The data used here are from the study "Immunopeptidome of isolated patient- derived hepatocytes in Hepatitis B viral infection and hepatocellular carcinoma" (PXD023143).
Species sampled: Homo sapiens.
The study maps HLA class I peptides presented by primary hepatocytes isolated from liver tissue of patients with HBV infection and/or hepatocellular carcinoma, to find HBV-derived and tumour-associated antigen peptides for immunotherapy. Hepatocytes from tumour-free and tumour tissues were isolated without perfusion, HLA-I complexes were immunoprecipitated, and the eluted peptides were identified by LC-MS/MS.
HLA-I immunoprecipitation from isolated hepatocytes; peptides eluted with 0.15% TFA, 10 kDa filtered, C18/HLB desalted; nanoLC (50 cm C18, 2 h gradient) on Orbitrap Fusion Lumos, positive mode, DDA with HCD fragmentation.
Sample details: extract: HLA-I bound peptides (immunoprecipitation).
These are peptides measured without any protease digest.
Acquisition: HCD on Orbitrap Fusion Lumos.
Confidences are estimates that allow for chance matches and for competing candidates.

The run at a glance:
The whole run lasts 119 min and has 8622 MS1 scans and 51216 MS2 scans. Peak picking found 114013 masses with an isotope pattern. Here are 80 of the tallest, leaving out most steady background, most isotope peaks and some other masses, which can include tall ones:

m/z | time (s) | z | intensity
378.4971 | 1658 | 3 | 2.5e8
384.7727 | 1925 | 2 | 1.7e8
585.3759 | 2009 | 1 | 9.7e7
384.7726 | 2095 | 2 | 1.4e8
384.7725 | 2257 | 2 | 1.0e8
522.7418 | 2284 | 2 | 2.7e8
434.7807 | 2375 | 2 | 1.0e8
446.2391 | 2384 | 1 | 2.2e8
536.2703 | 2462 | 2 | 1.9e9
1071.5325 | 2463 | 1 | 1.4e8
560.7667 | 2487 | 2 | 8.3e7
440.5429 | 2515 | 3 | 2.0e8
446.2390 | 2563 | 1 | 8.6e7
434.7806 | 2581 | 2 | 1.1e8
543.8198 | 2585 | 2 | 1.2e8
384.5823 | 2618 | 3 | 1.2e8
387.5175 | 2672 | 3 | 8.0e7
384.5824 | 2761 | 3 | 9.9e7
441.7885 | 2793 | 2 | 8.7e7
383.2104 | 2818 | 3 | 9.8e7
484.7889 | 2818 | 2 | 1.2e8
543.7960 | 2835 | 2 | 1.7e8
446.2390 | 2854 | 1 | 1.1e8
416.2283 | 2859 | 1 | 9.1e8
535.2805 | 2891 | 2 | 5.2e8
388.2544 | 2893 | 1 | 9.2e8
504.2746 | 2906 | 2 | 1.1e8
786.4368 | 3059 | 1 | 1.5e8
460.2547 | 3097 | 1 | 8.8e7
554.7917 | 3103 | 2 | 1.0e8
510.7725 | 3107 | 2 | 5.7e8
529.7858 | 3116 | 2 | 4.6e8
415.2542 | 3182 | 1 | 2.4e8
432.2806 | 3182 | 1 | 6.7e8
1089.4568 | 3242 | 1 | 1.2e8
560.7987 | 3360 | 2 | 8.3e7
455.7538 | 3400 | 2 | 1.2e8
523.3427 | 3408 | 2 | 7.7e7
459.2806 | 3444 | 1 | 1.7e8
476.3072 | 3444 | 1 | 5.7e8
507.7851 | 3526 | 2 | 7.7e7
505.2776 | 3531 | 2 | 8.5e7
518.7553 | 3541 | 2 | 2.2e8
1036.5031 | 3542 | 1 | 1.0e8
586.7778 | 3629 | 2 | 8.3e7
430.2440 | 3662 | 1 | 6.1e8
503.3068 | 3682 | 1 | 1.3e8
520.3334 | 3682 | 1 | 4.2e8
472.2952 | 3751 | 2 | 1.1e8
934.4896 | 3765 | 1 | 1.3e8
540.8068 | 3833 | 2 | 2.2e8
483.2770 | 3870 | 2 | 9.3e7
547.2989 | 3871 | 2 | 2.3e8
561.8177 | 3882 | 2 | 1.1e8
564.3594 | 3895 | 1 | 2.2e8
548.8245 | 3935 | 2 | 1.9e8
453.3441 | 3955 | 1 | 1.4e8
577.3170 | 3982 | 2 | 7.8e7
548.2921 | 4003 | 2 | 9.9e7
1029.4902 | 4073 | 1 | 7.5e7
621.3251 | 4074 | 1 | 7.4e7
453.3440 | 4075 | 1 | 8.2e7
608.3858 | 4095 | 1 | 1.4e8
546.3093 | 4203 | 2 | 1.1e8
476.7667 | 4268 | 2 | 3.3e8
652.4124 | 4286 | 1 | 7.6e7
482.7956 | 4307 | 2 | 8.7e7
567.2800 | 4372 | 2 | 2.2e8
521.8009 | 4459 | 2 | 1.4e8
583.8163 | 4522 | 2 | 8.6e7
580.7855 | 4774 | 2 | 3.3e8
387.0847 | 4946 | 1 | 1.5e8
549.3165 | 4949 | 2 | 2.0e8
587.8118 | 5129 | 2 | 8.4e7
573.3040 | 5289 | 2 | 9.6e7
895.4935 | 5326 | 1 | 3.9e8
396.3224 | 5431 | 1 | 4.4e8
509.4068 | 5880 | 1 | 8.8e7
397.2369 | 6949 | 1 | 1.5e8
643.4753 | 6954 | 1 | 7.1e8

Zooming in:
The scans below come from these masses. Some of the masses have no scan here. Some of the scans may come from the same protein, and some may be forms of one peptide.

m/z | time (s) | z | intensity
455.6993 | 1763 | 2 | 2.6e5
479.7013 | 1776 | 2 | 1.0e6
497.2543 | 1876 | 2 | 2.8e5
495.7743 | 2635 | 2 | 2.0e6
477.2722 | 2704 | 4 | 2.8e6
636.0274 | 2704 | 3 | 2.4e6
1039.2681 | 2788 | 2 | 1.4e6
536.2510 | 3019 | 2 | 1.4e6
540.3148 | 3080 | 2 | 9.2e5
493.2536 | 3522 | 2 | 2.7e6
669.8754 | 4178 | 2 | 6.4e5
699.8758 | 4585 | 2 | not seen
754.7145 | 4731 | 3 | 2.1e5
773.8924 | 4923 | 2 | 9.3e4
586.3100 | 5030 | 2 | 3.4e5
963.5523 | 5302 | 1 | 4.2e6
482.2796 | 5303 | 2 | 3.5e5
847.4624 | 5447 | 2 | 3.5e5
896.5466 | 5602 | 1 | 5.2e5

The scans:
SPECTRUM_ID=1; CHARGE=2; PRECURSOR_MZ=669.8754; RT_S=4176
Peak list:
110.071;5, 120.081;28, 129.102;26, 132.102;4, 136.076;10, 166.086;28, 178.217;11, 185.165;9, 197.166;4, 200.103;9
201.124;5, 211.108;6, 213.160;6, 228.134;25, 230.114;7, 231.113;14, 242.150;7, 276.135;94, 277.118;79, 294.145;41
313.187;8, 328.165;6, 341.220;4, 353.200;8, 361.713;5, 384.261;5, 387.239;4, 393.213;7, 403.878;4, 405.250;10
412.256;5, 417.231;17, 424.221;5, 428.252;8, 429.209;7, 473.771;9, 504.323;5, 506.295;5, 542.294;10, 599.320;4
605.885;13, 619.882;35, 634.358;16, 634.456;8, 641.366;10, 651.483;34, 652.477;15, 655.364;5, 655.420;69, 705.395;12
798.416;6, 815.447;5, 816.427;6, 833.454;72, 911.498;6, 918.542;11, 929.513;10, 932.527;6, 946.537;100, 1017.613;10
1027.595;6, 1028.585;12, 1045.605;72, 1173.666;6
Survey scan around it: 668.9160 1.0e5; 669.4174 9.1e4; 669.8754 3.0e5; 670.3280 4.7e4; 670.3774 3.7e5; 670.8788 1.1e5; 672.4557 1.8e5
What each peak is:
* 166.086 = y1 +F
* 294.145 = y2 +Q
* 393.213 = y3 +V
* 405.250 = b3 +KYL
* 506.295 = b4 +T
* 634.358 = b5 +Q
* 705.395 = b6 +A
* 353.200 = b6 2+
* 833.454 = b7 +Q
* 417.231 = b7 2+
* 946.537 = b8 +L
* 473.771 = b8 2+
* 1045.605 = b9 +V
* 1173.666 = b10 +Q
* 276.135 = y2-H2O
* 277.118 = y2-NH3
* 387.239 = b3-H2O
* 815.447 = b7-H2O
* 816.427 = b7-NH3
* 929.513 = b8-NH3
* 1027.595 = b9-H2O
* 1028.585 = b9-NH3
* 918.542 = a8
* 1017.613 = a9
* 185.165 = internal LV-CO
* 200.103 = internal QA
* 213.160 = internal LV
* 228.134 = internal VQ
* 230.114 = internal TQ
* 242.150 = internal QL
* 313.187 = internal AQL
* 328.165 = internal QAQ
* 341.220 = internal QLV
* 412.256 = internal AQLV
* 429.209 = internal TQAQ
* 120.081 = imm(F)
* 136.076 = imm(Y)
Peptide candidates:
- KYLTQAQLVQF | 95%
From: Very long chain fatty acid elongase 2 (ELOVL2, Q9NXB9)

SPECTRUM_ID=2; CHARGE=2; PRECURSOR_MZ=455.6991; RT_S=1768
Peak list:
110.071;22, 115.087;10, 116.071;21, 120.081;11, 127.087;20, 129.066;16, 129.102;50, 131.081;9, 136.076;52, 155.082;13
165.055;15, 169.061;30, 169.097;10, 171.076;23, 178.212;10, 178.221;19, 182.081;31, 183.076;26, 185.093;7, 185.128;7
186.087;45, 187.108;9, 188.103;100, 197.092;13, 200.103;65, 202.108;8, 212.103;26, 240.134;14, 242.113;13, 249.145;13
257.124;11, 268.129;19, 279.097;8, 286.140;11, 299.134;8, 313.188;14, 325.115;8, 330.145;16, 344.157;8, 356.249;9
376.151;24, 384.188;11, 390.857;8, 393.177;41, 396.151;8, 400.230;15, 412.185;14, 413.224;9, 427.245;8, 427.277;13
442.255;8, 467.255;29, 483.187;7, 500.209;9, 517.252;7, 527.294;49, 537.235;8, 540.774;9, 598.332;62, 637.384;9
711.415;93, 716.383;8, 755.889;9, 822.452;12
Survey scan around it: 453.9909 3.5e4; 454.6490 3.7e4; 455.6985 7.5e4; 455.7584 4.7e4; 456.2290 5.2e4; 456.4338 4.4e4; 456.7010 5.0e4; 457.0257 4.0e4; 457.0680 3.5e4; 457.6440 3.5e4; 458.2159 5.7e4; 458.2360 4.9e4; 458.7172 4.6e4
What each peak is:
* 182.081 = y1 +Y
* 393.177 = y3 +PN
* 186.087 = b2 +GQ
* 257.124 = b3 +A
* 344.157 = b4 +S
* 279.097 = y2-NH3
* 376.151 = y3-NH3
* 169.061 = b2-NH3
* 500.209 = b6-H2O
* 299.134 = internal SPN
* 136.076 = imm(Y)
Peptide candidates:
- GQASSSPNY | 99%
From: Transcription factor 4 (TCF4, P15884)

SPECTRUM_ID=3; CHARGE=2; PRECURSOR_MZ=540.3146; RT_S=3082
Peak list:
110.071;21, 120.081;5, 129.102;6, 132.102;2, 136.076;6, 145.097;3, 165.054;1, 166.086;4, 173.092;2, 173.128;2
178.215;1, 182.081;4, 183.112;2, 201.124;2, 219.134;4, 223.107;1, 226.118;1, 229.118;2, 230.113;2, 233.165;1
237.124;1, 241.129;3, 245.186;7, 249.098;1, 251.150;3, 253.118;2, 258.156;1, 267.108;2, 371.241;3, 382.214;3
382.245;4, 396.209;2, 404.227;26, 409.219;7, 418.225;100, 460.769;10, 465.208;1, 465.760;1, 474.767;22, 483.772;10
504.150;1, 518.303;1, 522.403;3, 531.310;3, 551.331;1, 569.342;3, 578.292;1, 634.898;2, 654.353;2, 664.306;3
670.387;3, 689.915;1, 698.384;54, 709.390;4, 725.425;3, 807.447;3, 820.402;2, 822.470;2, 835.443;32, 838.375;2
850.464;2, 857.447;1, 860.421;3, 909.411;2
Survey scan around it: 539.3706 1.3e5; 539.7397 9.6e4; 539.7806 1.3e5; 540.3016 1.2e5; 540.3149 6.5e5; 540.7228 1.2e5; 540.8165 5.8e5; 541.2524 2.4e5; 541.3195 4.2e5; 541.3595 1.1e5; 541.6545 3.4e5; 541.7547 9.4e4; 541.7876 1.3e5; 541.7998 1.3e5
What each peak is:
* 132.102 = y1 +L
* 245.186 = y2 +L
* 382.245 = y3 +H
* 709.390 = y6 +PTE
* 822.470 = y7 +I
* 258.156 = b2 +TR
* 371.241 = b3 +I
* 569.342 = b5 +PT
* 698.384 = b6 +E
* 835.443 = b7 +H
* 418.225 = b7 2+
* 474.767 = b8 2+ +L
* 241.129 = b2-NH3
* 551.331 = b5-H2O
* 409.219 = b7-H2O 2+
* 465.760 = b8-H2O 2+
* 670.387 = a6
* 807.447 = a7
* 531.310 = precursor-H2O 2+
* 249.098 = internal EH-H2O
* 251.150 = internal HL
* 267.108 = internal EH
* 465.208 = internal PTEH
* 578.292 = internal PTEHL
* 110.071 = imm(H)
Peptide candidates:
- TRIPTEHLL | 99%
From: Leucine-zipper-like transcriptional regulator 1 (LZTR1, Q8N653)

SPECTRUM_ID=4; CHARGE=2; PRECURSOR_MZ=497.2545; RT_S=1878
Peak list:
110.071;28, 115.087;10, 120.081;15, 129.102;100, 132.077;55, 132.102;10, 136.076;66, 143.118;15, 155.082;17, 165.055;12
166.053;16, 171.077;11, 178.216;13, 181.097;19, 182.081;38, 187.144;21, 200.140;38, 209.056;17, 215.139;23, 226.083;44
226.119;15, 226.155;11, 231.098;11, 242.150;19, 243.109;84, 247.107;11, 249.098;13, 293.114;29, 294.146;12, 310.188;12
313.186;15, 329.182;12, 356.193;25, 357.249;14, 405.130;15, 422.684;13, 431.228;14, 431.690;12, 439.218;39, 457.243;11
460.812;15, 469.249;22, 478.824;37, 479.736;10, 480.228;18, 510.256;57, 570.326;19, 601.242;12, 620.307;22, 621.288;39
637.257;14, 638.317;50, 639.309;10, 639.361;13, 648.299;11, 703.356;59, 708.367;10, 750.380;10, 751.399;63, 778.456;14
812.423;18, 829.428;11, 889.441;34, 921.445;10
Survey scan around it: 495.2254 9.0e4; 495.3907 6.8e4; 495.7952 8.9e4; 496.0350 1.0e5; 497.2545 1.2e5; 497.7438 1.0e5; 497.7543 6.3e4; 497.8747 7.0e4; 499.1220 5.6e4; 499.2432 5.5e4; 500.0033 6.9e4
What each peak is:
* 182.081 = y1 +Y
* 439.218 = y3 +KE
* 510.256 = y4 +A
* 638.317 = y5 +Q
* 751.399 = y6 +I
* 243.109 = b2 +NQ
* 356.193 = b3 +I
* 812.423 = b7
* 293.114 = y2-H2O
* 620.307 = y5-H2O
* 621.288 = y5-NH3
* 431.228 = y7-H2O 2+
* 226.083 = b2-NH3
* 313.186 = internal IQA
* 329.182 = internal AKE
* 457.243 = internal QAKE
* 136.076 = imm(Y)
Peptide candidates:
- NQIQAKEY | 99%
From: Importin-8 (IPO8, O15397)

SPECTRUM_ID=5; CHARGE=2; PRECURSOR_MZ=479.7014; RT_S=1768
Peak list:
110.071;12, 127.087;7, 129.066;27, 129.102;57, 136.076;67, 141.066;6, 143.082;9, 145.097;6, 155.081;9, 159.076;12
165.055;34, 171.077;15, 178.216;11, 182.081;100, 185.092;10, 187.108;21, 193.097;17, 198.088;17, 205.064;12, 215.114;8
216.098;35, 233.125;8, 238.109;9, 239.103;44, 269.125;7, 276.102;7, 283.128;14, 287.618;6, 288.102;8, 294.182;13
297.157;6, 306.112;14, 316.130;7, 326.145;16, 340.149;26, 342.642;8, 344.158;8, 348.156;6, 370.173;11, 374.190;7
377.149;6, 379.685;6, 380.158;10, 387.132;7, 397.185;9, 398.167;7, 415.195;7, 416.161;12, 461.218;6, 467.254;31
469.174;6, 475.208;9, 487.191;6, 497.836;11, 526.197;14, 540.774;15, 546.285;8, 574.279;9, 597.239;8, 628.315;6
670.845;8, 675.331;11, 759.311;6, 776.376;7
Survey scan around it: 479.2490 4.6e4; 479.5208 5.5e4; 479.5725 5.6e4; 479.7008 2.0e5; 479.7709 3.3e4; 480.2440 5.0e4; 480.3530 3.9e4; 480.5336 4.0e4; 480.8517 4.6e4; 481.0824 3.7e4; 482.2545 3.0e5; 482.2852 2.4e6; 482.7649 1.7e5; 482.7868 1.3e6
What each peak is:
* 182.081 = y1 +Y
* 239.103 = y2 +G
* 340.149 = y3 +T
* 487.191 = y4 +M[Oxidation]
* 129.066 = b2 +GA
* 216.098 = b3 +S
* 344.158 = b4 +Q
* 415.195 = b5 +A
* 469.174 = y4-H2O
* 526.197 = y5-H2O
* 597.239 = y6-H2O
* 198.088 = b3-H2O
* 326.145 = b4-H2O
* 397.185 = b5-H2O
* 398.167 = b5-NH3
* 759.311 = b9-H2O
* 141.066 = internal AS-H2O
* 159.076 = internal AS
* 205.064 = internal GM[Oxidation]
* 276.102 = internal AGM[Oxidation]
* 288.102 = internal GM[Oxidation]T-H2O
* 306.112 = internal GM[Oxidation]T
* 377.149 = internal AGM[Oxidation]T
* 136.076 = imm(Y)
Peptide candidates:
- GASQAGM[Oxidation]TGY | 99%
From: Transgelin-2 (TAGLN2, P37802) (or a close relative)

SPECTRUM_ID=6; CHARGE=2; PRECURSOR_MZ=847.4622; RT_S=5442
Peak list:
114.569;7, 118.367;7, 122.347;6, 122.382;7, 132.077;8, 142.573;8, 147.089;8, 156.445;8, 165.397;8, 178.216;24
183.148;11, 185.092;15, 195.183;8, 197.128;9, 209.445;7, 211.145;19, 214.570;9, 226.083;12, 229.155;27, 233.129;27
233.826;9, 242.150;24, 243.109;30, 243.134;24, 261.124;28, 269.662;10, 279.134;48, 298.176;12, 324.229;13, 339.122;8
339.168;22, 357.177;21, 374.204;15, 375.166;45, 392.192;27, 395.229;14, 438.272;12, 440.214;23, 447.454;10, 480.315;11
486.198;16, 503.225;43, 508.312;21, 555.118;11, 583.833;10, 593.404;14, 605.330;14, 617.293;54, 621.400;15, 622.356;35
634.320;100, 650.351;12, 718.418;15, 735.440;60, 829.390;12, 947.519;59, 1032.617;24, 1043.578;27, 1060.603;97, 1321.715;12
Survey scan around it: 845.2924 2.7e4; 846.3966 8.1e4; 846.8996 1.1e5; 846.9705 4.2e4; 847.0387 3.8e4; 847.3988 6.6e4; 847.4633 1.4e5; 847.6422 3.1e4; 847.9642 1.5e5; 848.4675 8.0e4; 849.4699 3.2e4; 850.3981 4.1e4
What each peak is:
* 374.204 = y3 +NQL
* 634.320 = y5 +PY
* 211.145 = b2 +LP
* 298.176 = b3 +S
* 395.229 = b4 +P
* 508.312 = b5 +I
* 621.400 = b6 +L
* 735.440 = b7 +N
* 947.519 = b9 +PD
* 1060.603 = b10 +I
* 242.150 = y2-H2O
* 243.134 = y2-NH3
* 357.177 = y3-NH3
* 617.293 = y5-NH3
* 718.418 = b7-NH3
* 1043.578 = b10-NH3
* 183.148 = a2
* 480.315 = a5
* 593.404 = a6
* 185.092 = internal PS
* 233.129 = internal PY-CO
* 243.109 = internal NQ
* 261.124 = internal PY
* 324.229 = internal PIL
* 375.166 = internal PYN
* 438.272 = internal PILN
* 440.214 = internal LNPD
* 503.225 = internal PYNQ
* 622.356 = internal PSPILN
* 650.351 = internal PILNPD
Peptide candidates:
- LPSPILNPDIPYNQL | 99%
From: Aldehyde dehydrogenase X, mitochondrial (ALDH1B1, P30837)

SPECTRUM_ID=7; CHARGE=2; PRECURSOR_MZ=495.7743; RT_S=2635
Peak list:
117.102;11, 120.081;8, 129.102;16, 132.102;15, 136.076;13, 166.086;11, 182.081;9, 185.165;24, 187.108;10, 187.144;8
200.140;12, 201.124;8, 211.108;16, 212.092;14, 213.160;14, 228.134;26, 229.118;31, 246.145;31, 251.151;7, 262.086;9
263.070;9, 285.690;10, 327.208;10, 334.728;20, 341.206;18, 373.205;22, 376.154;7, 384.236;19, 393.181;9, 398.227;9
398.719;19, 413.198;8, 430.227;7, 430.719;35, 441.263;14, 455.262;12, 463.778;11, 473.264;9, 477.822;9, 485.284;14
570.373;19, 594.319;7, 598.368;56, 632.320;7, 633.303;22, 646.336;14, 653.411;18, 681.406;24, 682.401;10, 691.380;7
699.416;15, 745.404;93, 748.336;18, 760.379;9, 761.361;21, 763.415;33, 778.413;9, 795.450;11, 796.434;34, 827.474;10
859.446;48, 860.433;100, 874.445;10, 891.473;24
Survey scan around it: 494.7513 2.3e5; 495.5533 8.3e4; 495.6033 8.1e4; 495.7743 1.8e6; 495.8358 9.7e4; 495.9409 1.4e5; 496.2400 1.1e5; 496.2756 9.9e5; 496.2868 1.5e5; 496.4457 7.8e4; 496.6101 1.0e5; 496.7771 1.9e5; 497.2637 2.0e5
What each peak is:
* 132.102 = y1 +L
* 246.145 = y2 +N
* 393.181 = y3 +M[Oxidation]
* 763.415 = y6 +RTL
* 891.473 = y7 +Q
* 228.134 = b2 +VQ
* 384.236 = b3 +R
* 485.284 = b4 +T
* 598.368 = b5 +L
* 745.404 = b6 +M[Oxidation]
* 373.205 = b6 2+
* 859.446 = b7 +N
* 430.227 = b7 2+
* 229.118 = y2-NH3
* 376.154 = y3-NH3
* 699.416 = y6-CH4SO
* 827.474 = y7-CH4SO
* 874.445 = y7-NH3
* 211.108 = b2-NH3
* 681.406 = b6-CH4SO
* 795.450 = b7-CH4SO
* 200.140 = a2
* 570.373 = a5
* 463.778 = precursor-CH4SO 2+
* 262.086 = internal M[Oxidation]N
Peptide candidates:
- VQRTLM[Oxidation]NL | 99%
From: Transgelin-2 (TAGLN2, P37802)

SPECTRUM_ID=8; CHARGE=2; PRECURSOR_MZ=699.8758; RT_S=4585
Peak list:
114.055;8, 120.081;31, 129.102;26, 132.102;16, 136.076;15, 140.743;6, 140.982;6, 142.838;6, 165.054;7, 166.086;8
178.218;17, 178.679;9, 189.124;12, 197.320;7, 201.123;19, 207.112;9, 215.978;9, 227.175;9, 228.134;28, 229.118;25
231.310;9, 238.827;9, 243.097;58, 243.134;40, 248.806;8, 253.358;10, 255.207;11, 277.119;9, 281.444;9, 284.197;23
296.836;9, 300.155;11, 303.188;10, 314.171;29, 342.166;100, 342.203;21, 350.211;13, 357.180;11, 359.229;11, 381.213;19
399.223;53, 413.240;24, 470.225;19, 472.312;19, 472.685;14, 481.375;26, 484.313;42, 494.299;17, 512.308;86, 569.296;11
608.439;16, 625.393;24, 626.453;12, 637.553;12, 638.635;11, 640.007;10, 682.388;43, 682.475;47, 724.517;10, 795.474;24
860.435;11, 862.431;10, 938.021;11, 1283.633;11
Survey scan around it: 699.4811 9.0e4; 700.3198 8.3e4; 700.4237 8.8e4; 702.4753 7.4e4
What each peak is: -
Peptide candidates: unknown

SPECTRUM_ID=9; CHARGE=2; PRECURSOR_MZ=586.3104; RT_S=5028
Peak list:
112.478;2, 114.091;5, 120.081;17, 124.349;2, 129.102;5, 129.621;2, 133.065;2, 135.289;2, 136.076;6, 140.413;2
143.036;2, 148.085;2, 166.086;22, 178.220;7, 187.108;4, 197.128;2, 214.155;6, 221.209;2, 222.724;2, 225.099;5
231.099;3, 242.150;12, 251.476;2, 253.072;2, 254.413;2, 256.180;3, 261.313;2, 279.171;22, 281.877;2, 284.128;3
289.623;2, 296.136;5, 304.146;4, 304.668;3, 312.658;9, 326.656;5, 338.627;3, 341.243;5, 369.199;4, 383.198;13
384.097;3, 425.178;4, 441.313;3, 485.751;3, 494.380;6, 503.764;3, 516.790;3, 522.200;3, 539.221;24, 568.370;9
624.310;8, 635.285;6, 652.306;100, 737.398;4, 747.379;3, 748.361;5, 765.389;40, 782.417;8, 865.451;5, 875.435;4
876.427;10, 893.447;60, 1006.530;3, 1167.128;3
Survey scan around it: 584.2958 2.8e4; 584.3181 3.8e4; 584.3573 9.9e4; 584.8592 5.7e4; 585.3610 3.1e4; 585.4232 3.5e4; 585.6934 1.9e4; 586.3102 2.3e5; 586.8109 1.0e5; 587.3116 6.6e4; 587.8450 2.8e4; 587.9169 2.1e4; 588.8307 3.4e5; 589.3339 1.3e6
What each peak is:
* 166.086 = y1 +F
* 279.171 = y2 +I
* 225.099 = b2 +SH
* 296.136 = b3 +A
* 425.178 = b4 +E
* 539.221 = b5 +N
* 652.306 = b6 +I
* 326.656 = b6 2+
* 765.389 = b7 +L
* 383.198 = b7 2+
* 893.447 = b8 +Q
* 1006.530 = b9 +I
* 522.200 = b5-NH3
* 635.285 = b6-NH3
* 747.379 = b7-H2O
* 748.361 = b7-NH3
* 875.435 = b8-H2O
* 876.427 = b8-NH3
* 624.310 = a6
* 737.398 = a7
* 865.451 = a8
* 214.155 = internal LQ-CO
* 242.150 = internal LQ
* 120.081 = imm(F)
Peptide candidates:
- SHAENILQIF | 99%
From: Kelch-like protein 24 (KLHL24, Q6TFL4)

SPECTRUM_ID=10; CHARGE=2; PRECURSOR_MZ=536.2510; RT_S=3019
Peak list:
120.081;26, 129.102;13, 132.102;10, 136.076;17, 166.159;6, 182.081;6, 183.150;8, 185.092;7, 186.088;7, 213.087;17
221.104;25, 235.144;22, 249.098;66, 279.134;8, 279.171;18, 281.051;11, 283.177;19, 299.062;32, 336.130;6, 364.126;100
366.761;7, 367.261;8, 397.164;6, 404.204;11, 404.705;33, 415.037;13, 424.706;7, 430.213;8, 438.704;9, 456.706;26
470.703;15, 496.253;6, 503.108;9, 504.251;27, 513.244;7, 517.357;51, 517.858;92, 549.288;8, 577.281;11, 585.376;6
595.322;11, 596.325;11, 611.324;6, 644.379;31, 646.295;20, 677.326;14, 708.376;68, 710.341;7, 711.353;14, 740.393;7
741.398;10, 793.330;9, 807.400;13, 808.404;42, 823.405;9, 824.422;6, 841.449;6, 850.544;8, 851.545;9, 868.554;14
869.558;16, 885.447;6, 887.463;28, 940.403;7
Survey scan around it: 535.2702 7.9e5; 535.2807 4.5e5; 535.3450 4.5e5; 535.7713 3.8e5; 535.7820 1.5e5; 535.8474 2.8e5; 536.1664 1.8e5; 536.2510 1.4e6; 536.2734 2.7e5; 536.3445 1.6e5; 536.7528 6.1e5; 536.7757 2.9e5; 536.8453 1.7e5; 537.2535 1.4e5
What each peak is:
* 132.102 = y1 +I
* 279.171 = y2 +F
* 611.324 = y5 +GKM[Oxidation]
* 708.376 = y6 +P
* 823.405 = y7 +D
* 249.098 = b2 +[Gln->pyro-Glu]-QH
* 364.126 = b3 +D
* 646.295 = b6 +PGK
* 793.330 = b7 +M[Oxidation]
* 397.164 = b7 2+
* 940.403 = b8 +F
* 470.703 = b8 2+
* 644.379 = y6-CH4SO
* 221.104 = a2
* 336.130 = a3
* 504.251 = precursor-CH4SO 2+
* 283.177 = internal PGK
* 430.213 = internal PGKM[Oxidation]
* 577.281 = internal PGKM[Oxidation]F
* 120.081 = imm(F)
Peptide candidates:
- [Gln->pyro-Glu]-QHDPGKM[Oxidation]FI | 99%
From: RNA-binding protein Musashi homolog 2 (MSI2, Q96DH6)

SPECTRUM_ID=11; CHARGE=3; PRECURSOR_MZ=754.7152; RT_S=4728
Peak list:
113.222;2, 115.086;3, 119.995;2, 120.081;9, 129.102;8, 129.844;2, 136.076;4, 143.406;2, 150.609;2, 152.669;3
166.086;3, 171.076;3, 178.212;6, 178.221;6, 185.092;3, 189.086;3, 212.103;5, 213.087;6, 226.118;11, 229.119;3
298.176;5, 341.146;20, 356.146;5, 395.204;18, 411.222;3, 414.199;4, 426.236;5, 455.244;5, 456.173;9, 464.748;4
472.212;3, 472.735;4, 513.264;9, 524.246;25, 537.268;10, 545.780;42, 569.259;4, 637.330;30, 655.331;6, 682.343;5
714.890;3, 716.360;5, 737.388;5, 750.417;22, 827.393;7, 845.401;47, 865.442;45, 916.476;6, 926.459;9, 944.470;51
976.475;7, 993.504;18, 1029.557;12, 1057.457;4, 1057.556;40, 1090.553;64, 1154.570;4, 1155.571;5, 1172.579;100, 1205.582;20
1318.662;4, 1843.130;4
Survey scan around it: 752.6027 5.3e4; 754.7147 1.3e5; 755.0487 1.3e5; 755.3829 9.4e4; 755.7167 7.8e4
What each peak is:
* 395.204 = y3 +GRY
* 524.246 = y4 +E
* 637.330 = y5 +L
* 750.417 = y6 +L
* 865.442 = y7 +D
* 993.504 = y8 +Q
* 1090.553 = y9 +P
* 545.780 = y9 2+
* 1205.582 = y10 +D
* 1318.662 = y11 +I
* 716.360 = b6
* 845.401 = b7 +E
* 944.470 = b8 +V
* 472.735 = b8 2+
* 1057.556 = b9 +I
* 1172.579 = b10 +D
* 976.475 = y8-NH3
* 537.268 = y9-NH3 2+
* 827.393 = b7-H2O
* 414.199 = b7-H2O 2+
* 926.459 = b8-H2O
* 1154.570 = b10-H2O
* 189.086 = a2
* 916.476 = a8
* 1029.557 = a9
* 185.092 = internal DP-CO
* 213.087 = internal DP
* 226.118 = internal PQ
* 229.119 = internal EV
* 341.146 = internal DPQ
* 456.173 = internal DPQD
* 136.076 = imm(Y)
* 1155.571 = b10-H2O isotope
Peptide candidates:
- ESIRETEVIDPQDLLEGRY | 99%
From: Syndecan-4 (SDC4, P31431)

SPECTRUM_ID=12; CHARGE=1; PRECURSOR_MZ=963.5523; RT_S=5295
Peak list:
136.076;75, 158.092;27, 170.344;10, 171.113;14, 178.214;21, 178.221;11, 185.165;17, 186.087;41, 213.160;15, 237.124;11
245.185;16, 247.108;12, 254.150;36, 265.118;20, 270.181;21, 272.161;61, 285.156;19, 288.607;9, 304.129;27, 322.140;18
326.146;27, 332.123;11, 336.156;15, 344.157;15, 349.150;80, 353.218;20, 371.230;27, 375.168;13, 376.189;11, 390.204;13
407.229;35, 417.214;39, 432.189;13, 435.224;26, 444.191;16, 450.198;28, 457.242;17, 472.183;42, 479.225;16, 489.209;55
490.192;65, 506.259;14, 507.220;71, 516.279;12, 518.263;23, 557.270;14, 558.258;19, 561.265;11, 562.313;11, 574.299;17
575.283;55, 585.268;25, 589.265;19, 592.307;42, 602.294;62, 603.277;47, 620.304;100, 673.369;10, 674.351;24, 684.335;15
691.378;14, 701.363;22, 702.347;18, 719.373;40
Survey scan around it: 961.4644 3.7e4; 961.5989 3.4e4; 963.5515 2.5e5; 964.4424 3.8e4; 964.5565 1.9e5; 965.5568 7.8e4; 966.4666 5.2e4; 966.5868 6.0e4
What each peak is:
* 245.185 = y2 +LL
* 186.087 = b2 +NA
* 349.150 = b3 +Y
* 450.198 = b4 +T
* 507.220 = b5 +G
* 620.304 = b6 +I
* 719.373 = b7 +V
* 432.189 = b4-H2O
* 489.209 = b5-H2O
* 490.192 = b5-NH3
* 602.294 = b6-H2O
* 603.277 = b6-NH3
* 701.363 = b7-H2O
* 702.347 = b7-NH3
* 158.092 = a2
* 479.225 = a5
* 592.307 = a6
* 691.378 = a7
* 171.113 = internal GI
* 185.165 = internal IV-CO
* 213.160 = internal IV
* 237.124 = internal YT-CO
* 247.108 = internal YT-H2O
* 254.150 = internal TGI-H2O
* 265.118 = internal YT
* 270.181 = internal GIV
* 272.161 = internal TGI
* 304.129 = internal YTG-H2O
* 322.140 = internal YTG
* 336.156 = internal AYT
* 371.230 = internal TGIV
* 435.224 = internal YTGI
* 136.076 = imm(Y)
Peptide candidates:
- NAYTGIVLL | 99%
From: Ribonuclease P/MRP protein subunit POP5 (POP5, Q969H6)

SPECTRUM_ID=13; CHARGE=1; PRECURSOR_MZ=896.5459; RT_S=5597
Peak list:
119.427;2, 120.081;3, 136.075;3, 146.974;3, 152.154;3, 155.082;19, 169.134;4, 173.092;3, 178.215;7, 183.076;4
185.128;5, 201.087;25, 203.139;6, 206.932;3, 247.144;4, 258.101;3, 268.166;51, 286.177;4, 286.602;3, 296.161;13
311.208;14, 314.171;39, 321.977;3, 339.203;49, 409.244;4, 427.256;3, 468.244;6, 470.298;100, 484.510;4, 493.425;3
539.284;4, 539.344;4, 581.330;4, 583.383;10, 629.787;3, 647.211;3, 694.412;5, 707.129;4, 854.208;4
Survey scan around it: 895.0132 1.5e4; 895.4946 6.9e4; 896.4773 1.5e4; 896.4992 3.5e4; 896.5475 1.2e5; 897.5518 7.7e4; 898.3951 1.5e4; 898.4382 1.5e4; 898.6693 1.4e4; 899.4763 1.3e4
What each peak is:
* 203.139 = y2 +AL
* 470.298 = y5 +PGL
* 583.383 = y6 +I
* 201.087 = b2 +EA
* 314.171 = b3 +I
* 427.256 = b4 +I
* 581.330 = b6 +PG
* 694.412 = b7 +L
* 185.128 = y2-H2O
* 409.244 = b4-H2O
* 173.092 = a2
* 286.177 = a3
* 155.082 = internal PG
* 268.166 = internal IPG
* 339.203 = internal PGLA
Peptide candidates:
- EAIIPGLAL | 99%
From: Paternally-expressed gene 3 protein (PEG3, Q9GZU2)

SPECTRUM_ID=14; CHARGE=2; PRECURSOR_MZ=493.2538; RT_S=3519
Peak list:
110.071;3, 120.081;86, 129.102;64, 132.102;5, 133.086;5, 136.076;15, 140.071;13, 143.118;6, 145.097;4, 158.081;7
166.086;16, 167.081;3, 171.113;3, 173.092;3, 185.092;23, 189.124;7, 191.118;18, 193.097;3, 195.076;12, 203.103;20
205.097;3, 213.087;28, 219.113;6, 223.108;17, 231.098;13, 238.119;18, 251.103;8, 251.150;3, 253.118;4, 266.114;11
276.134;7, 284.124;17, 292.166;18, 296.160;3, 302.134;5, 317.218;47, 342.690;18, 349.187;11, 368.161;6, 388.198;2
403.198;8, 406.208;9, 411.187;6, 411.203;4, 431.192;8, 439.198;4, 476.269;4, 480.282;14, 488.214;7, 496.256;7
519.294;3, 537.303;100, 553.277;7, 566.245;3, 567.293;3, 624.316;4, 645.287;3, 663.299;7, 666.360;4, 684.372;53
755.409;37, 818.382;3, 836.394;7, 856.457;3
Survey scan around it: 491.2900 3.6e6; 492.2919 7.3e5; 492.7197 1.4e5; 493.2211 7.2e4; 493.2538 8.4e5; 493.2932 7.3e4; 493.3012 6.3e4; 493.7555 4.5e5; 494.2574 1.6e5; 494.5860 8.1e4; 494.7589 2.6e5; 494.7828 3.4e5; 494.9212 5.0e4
What each peak is:
* 132.102 = y1 +L
* 189.124 = y2 +G
* 317.218 = y3 +K
* 480.282 = y4 +Y
* 537.303 = y5 +G
* 684.372 = y6 +F
* 342.690 = y6 2+
* 755.409 = y7 +A
* 856.457 = y8 +T
* 231.098 = b2 +ET
* 302.134 = b3 +A
* 171.113 = y2-H2O
* 213.087 = b2-H2O
* 284.124 = b3-H2O
* 431.192 = b4-H2O
* 488.214 = b5-H2O
* 836.394 = b8-H2O
* 203.103 = a2
* 145.097 = internal TA-CO
* 173.092 = internal TA
* 191.118 = internal AF-CO
* 205.097 = internal FG
* 219.113 = internal AF
* 276.134 = internal AFG
* 292.166 = internal YK
* 349.187 = internal GYK
* 368.161 = internal FGY
* 406.208 = internal GYKG
* 439.198 = internal AFGY
* 496.256 = internal FGYK
* 120.081 = imm(F)
* 136.076 = imm(Y)
Peptide candidates:
- ETAFGYKGL | 99%
From: Histone acetyltransferase type B catalytic subunit (HAT1, O14929)

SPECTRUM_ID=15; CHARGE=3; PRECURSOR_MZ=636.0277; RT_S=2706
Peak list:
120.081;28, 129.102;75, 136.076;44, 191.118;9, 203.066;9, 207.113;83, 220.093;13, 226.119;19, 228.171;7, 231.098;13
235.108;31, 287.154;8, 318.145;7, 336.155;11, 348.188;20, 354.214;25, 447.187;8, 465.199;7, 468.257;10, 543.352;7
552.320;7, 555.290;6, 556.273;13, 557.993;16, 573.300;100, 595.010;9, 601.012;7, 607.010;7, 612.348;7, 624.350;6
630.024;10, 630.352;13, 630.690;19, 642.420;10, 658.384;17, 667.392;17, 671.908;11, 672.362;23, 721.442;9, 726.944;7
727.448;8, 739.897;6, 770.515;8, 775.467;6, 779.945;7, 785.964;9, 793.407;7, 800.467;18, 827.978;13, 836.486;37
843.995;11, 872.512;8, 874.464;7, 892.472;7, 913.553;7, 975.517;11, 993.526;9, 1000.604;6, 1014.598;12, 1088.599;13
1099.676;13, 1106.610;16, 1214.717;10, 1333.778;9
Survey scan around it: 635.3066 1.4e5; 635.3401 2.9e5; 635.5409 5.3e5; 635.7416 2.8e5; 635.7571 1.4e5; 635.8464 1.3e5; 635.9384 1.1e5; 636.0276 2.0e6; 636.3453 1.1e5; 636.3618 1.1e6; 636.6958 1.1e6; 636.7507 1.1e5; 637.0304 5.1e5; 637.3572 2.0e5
What each peak is:
* 220.093 = y2 +NS
* 348.188 = y3 +K
* 573.300 = y5 +PQ
* 287.154 = y5 2+
* 672.362 = y6 +V
* 800.467 = y7 +K
* 913.553 = y8 +I
* 1014.598 = y9 +T
* 1214.717 = y11 +TV
* 671.908 = y12 2+ +K
* 721.442 = y13 2+ +V
* 785.964 = y14 2+ +E
* 836.486 = y15 2+ +T
* 557.993 = y15 3+
* 612.348 = y16 3+ +Y
* 235.108 = b2 +AY
* 336.155 = b3 +T
* 465.199 = b4 +E
* 793.407 = b7 +VKT
* 892.472 = b8 +V
* 993.526 = b9 +T
* 1106.610 = b10 +I
* 1333.778 = b12 +KV
* 667.392 = b12 2+
* 779.945 = b14 2+ +PQ
* 843.995 = b15 2+ +K
* 203.066 = y2-NH3
* 555.290 = y5-H2O
* 556.273 = y5-NH3
* 827.978 = y15-NH3 2+
* 318.145 = b3-H2O
* 447.187 = b4-H2O
* 874.464 = b8-H2O
* 975.517 = b9-H2O
* 1088.599 = b10-H2O
* 658.384 = b12-H2O 2+
* 207.113 = a2
* 630.024 = precursor-H2O 3+
* 630.352 = precursor-NH3 3+
* 226.119 = internal PQ
* 228.171 = internal VK
* 231.098 = internal TE
* 354.214 = internal PQK
* 468.257 = internal PQKN
* 136.076 = imm(Y)
* 630.690 = precursor-NH3 3+ isotope
Peptide candidates:
- AYTEVKTVTIKVPQKNS | 99%
From: Aldehyde dehydrogenase X, mitochondrial (ALDH1B1, P30837)

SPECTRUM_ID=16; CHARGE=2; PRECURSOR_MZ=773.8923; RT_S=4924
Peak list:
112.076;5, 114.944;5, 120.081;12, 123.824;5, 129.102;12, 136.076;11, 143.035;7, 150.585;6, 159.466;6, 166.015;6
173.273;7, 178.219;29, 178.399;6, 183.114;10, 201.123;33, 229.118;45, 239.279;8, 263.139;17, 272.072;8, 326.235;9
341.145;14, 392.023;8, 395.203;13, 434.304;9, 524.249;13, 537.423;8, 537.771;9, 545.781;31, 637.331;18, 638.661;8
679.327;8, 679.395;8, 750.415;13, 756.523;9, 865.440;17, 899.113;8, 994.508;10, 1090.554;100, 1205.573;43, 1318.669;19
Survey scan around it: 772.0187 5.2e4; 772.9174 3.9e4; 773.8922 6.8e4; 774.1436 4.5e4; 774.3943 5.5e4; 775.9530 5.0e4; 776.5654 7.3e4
Against scan 11, this peptide measures about 715.35 Da lighter. Shared peaks include that scan's y4, y5, y6, y7, y9, y9 2+, y10 and y11. Moved by the same mass: scan 11's b8 to 229.118 (b2 here).
What each peak is:
* 395.203 = y3 +GRY
* 524.249 = y4 +E
* 637.331 = y5 +L
* 750.415 = y6 +L
* 865.440 = y7 +D
* 1090.554 = y9 +PQ
* 545.781 = y9 2+
* 1205.573 = y10 +D
* 1318.669 = y11 +I
* 229.118 = b2 +EV
* 201.123 = a2
* 341.145 = internal DPQ
* 136.076 = imm(Y)
Peptide candidates:
- EVIDPQDLLEGRY | 99%
From: Syndecan-4 (SDC4, P31431)

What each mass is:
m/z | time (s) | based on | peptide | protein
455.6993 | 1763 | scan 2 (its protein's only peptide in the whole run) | GQASSSPNY | TCF4 (rests on one peptide)
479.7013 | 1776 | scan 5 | GASQAGM[Oxidation]TGY | TAGLN2 (or a close relative)
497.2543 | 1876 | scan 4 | NQIQAKEY | IPO8
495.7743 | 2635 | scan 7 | VQRTLM[Oxidation]NL | TAGLN2
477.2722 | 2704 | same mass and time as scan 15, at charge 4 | AYTEVKTVTIKVPQKNS | ALDH1B1
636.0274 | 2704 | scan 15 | AYTEVKTVTIKVPQKNS | ALDH1B1
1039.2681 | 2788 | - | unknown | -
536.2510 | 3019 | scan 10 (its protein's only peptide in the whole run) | [Gln->pyro-Glu]-QHDPGKM[Oxidation]FI | MSI2 (rests on one peptide)
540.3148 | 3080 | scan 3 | TRIPTEHLL | LZTR1
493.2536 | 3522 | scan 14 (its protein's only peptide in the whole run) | ETAFGYKGL | HAT1 (rests on one peptide)
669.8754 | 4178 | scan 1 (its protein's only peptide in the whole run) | KYLTQAQLVQF | ELOVL2 (rests on one peptide)
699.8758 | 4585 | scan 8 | unknown | -
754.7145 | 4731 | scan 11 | ESIRETEVIDPQDLLEGRY | SDC4
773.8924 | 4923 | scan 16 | EVIDPQDLLEGRY | SDC4
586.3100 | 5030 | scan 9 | SHAENILQIF | KLHL24
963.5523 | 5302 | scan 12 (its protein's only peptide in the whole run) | NAYTGIVLL | POP5 (rests on one peptide)
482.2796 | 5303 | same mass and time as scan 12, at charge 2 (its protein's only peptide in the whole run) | NAYTGIVLL | POP5 (rests on one peptide)
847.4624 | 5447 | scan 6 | LPSPILNPDIPYNQL | ALDH1B1
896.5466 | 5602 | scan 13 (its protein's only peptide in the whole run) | EAIIPGLAL | PEG3 (rests on one peptide)

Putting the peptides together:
- Scans 5 and 7: 2 peptides of Transgelin-2 (TAGLN2, P37802). These scans cover residues 125-132 and 183-192 of its 199 residues. 1 of the peptides could also come from a close relative.
- Scans 6 and 15: 2 peptides of Aldehyde dehydrogenase X, mitochondrial (ALDH1B1, P30837). These scans cover residues 25-39 and 501-517 of its 517 residues.
- Scans 11 and 16: 2 peptides of Syndecan-4 (SDC4, P31431). These scans cover residues 19-37 of its 198 residues.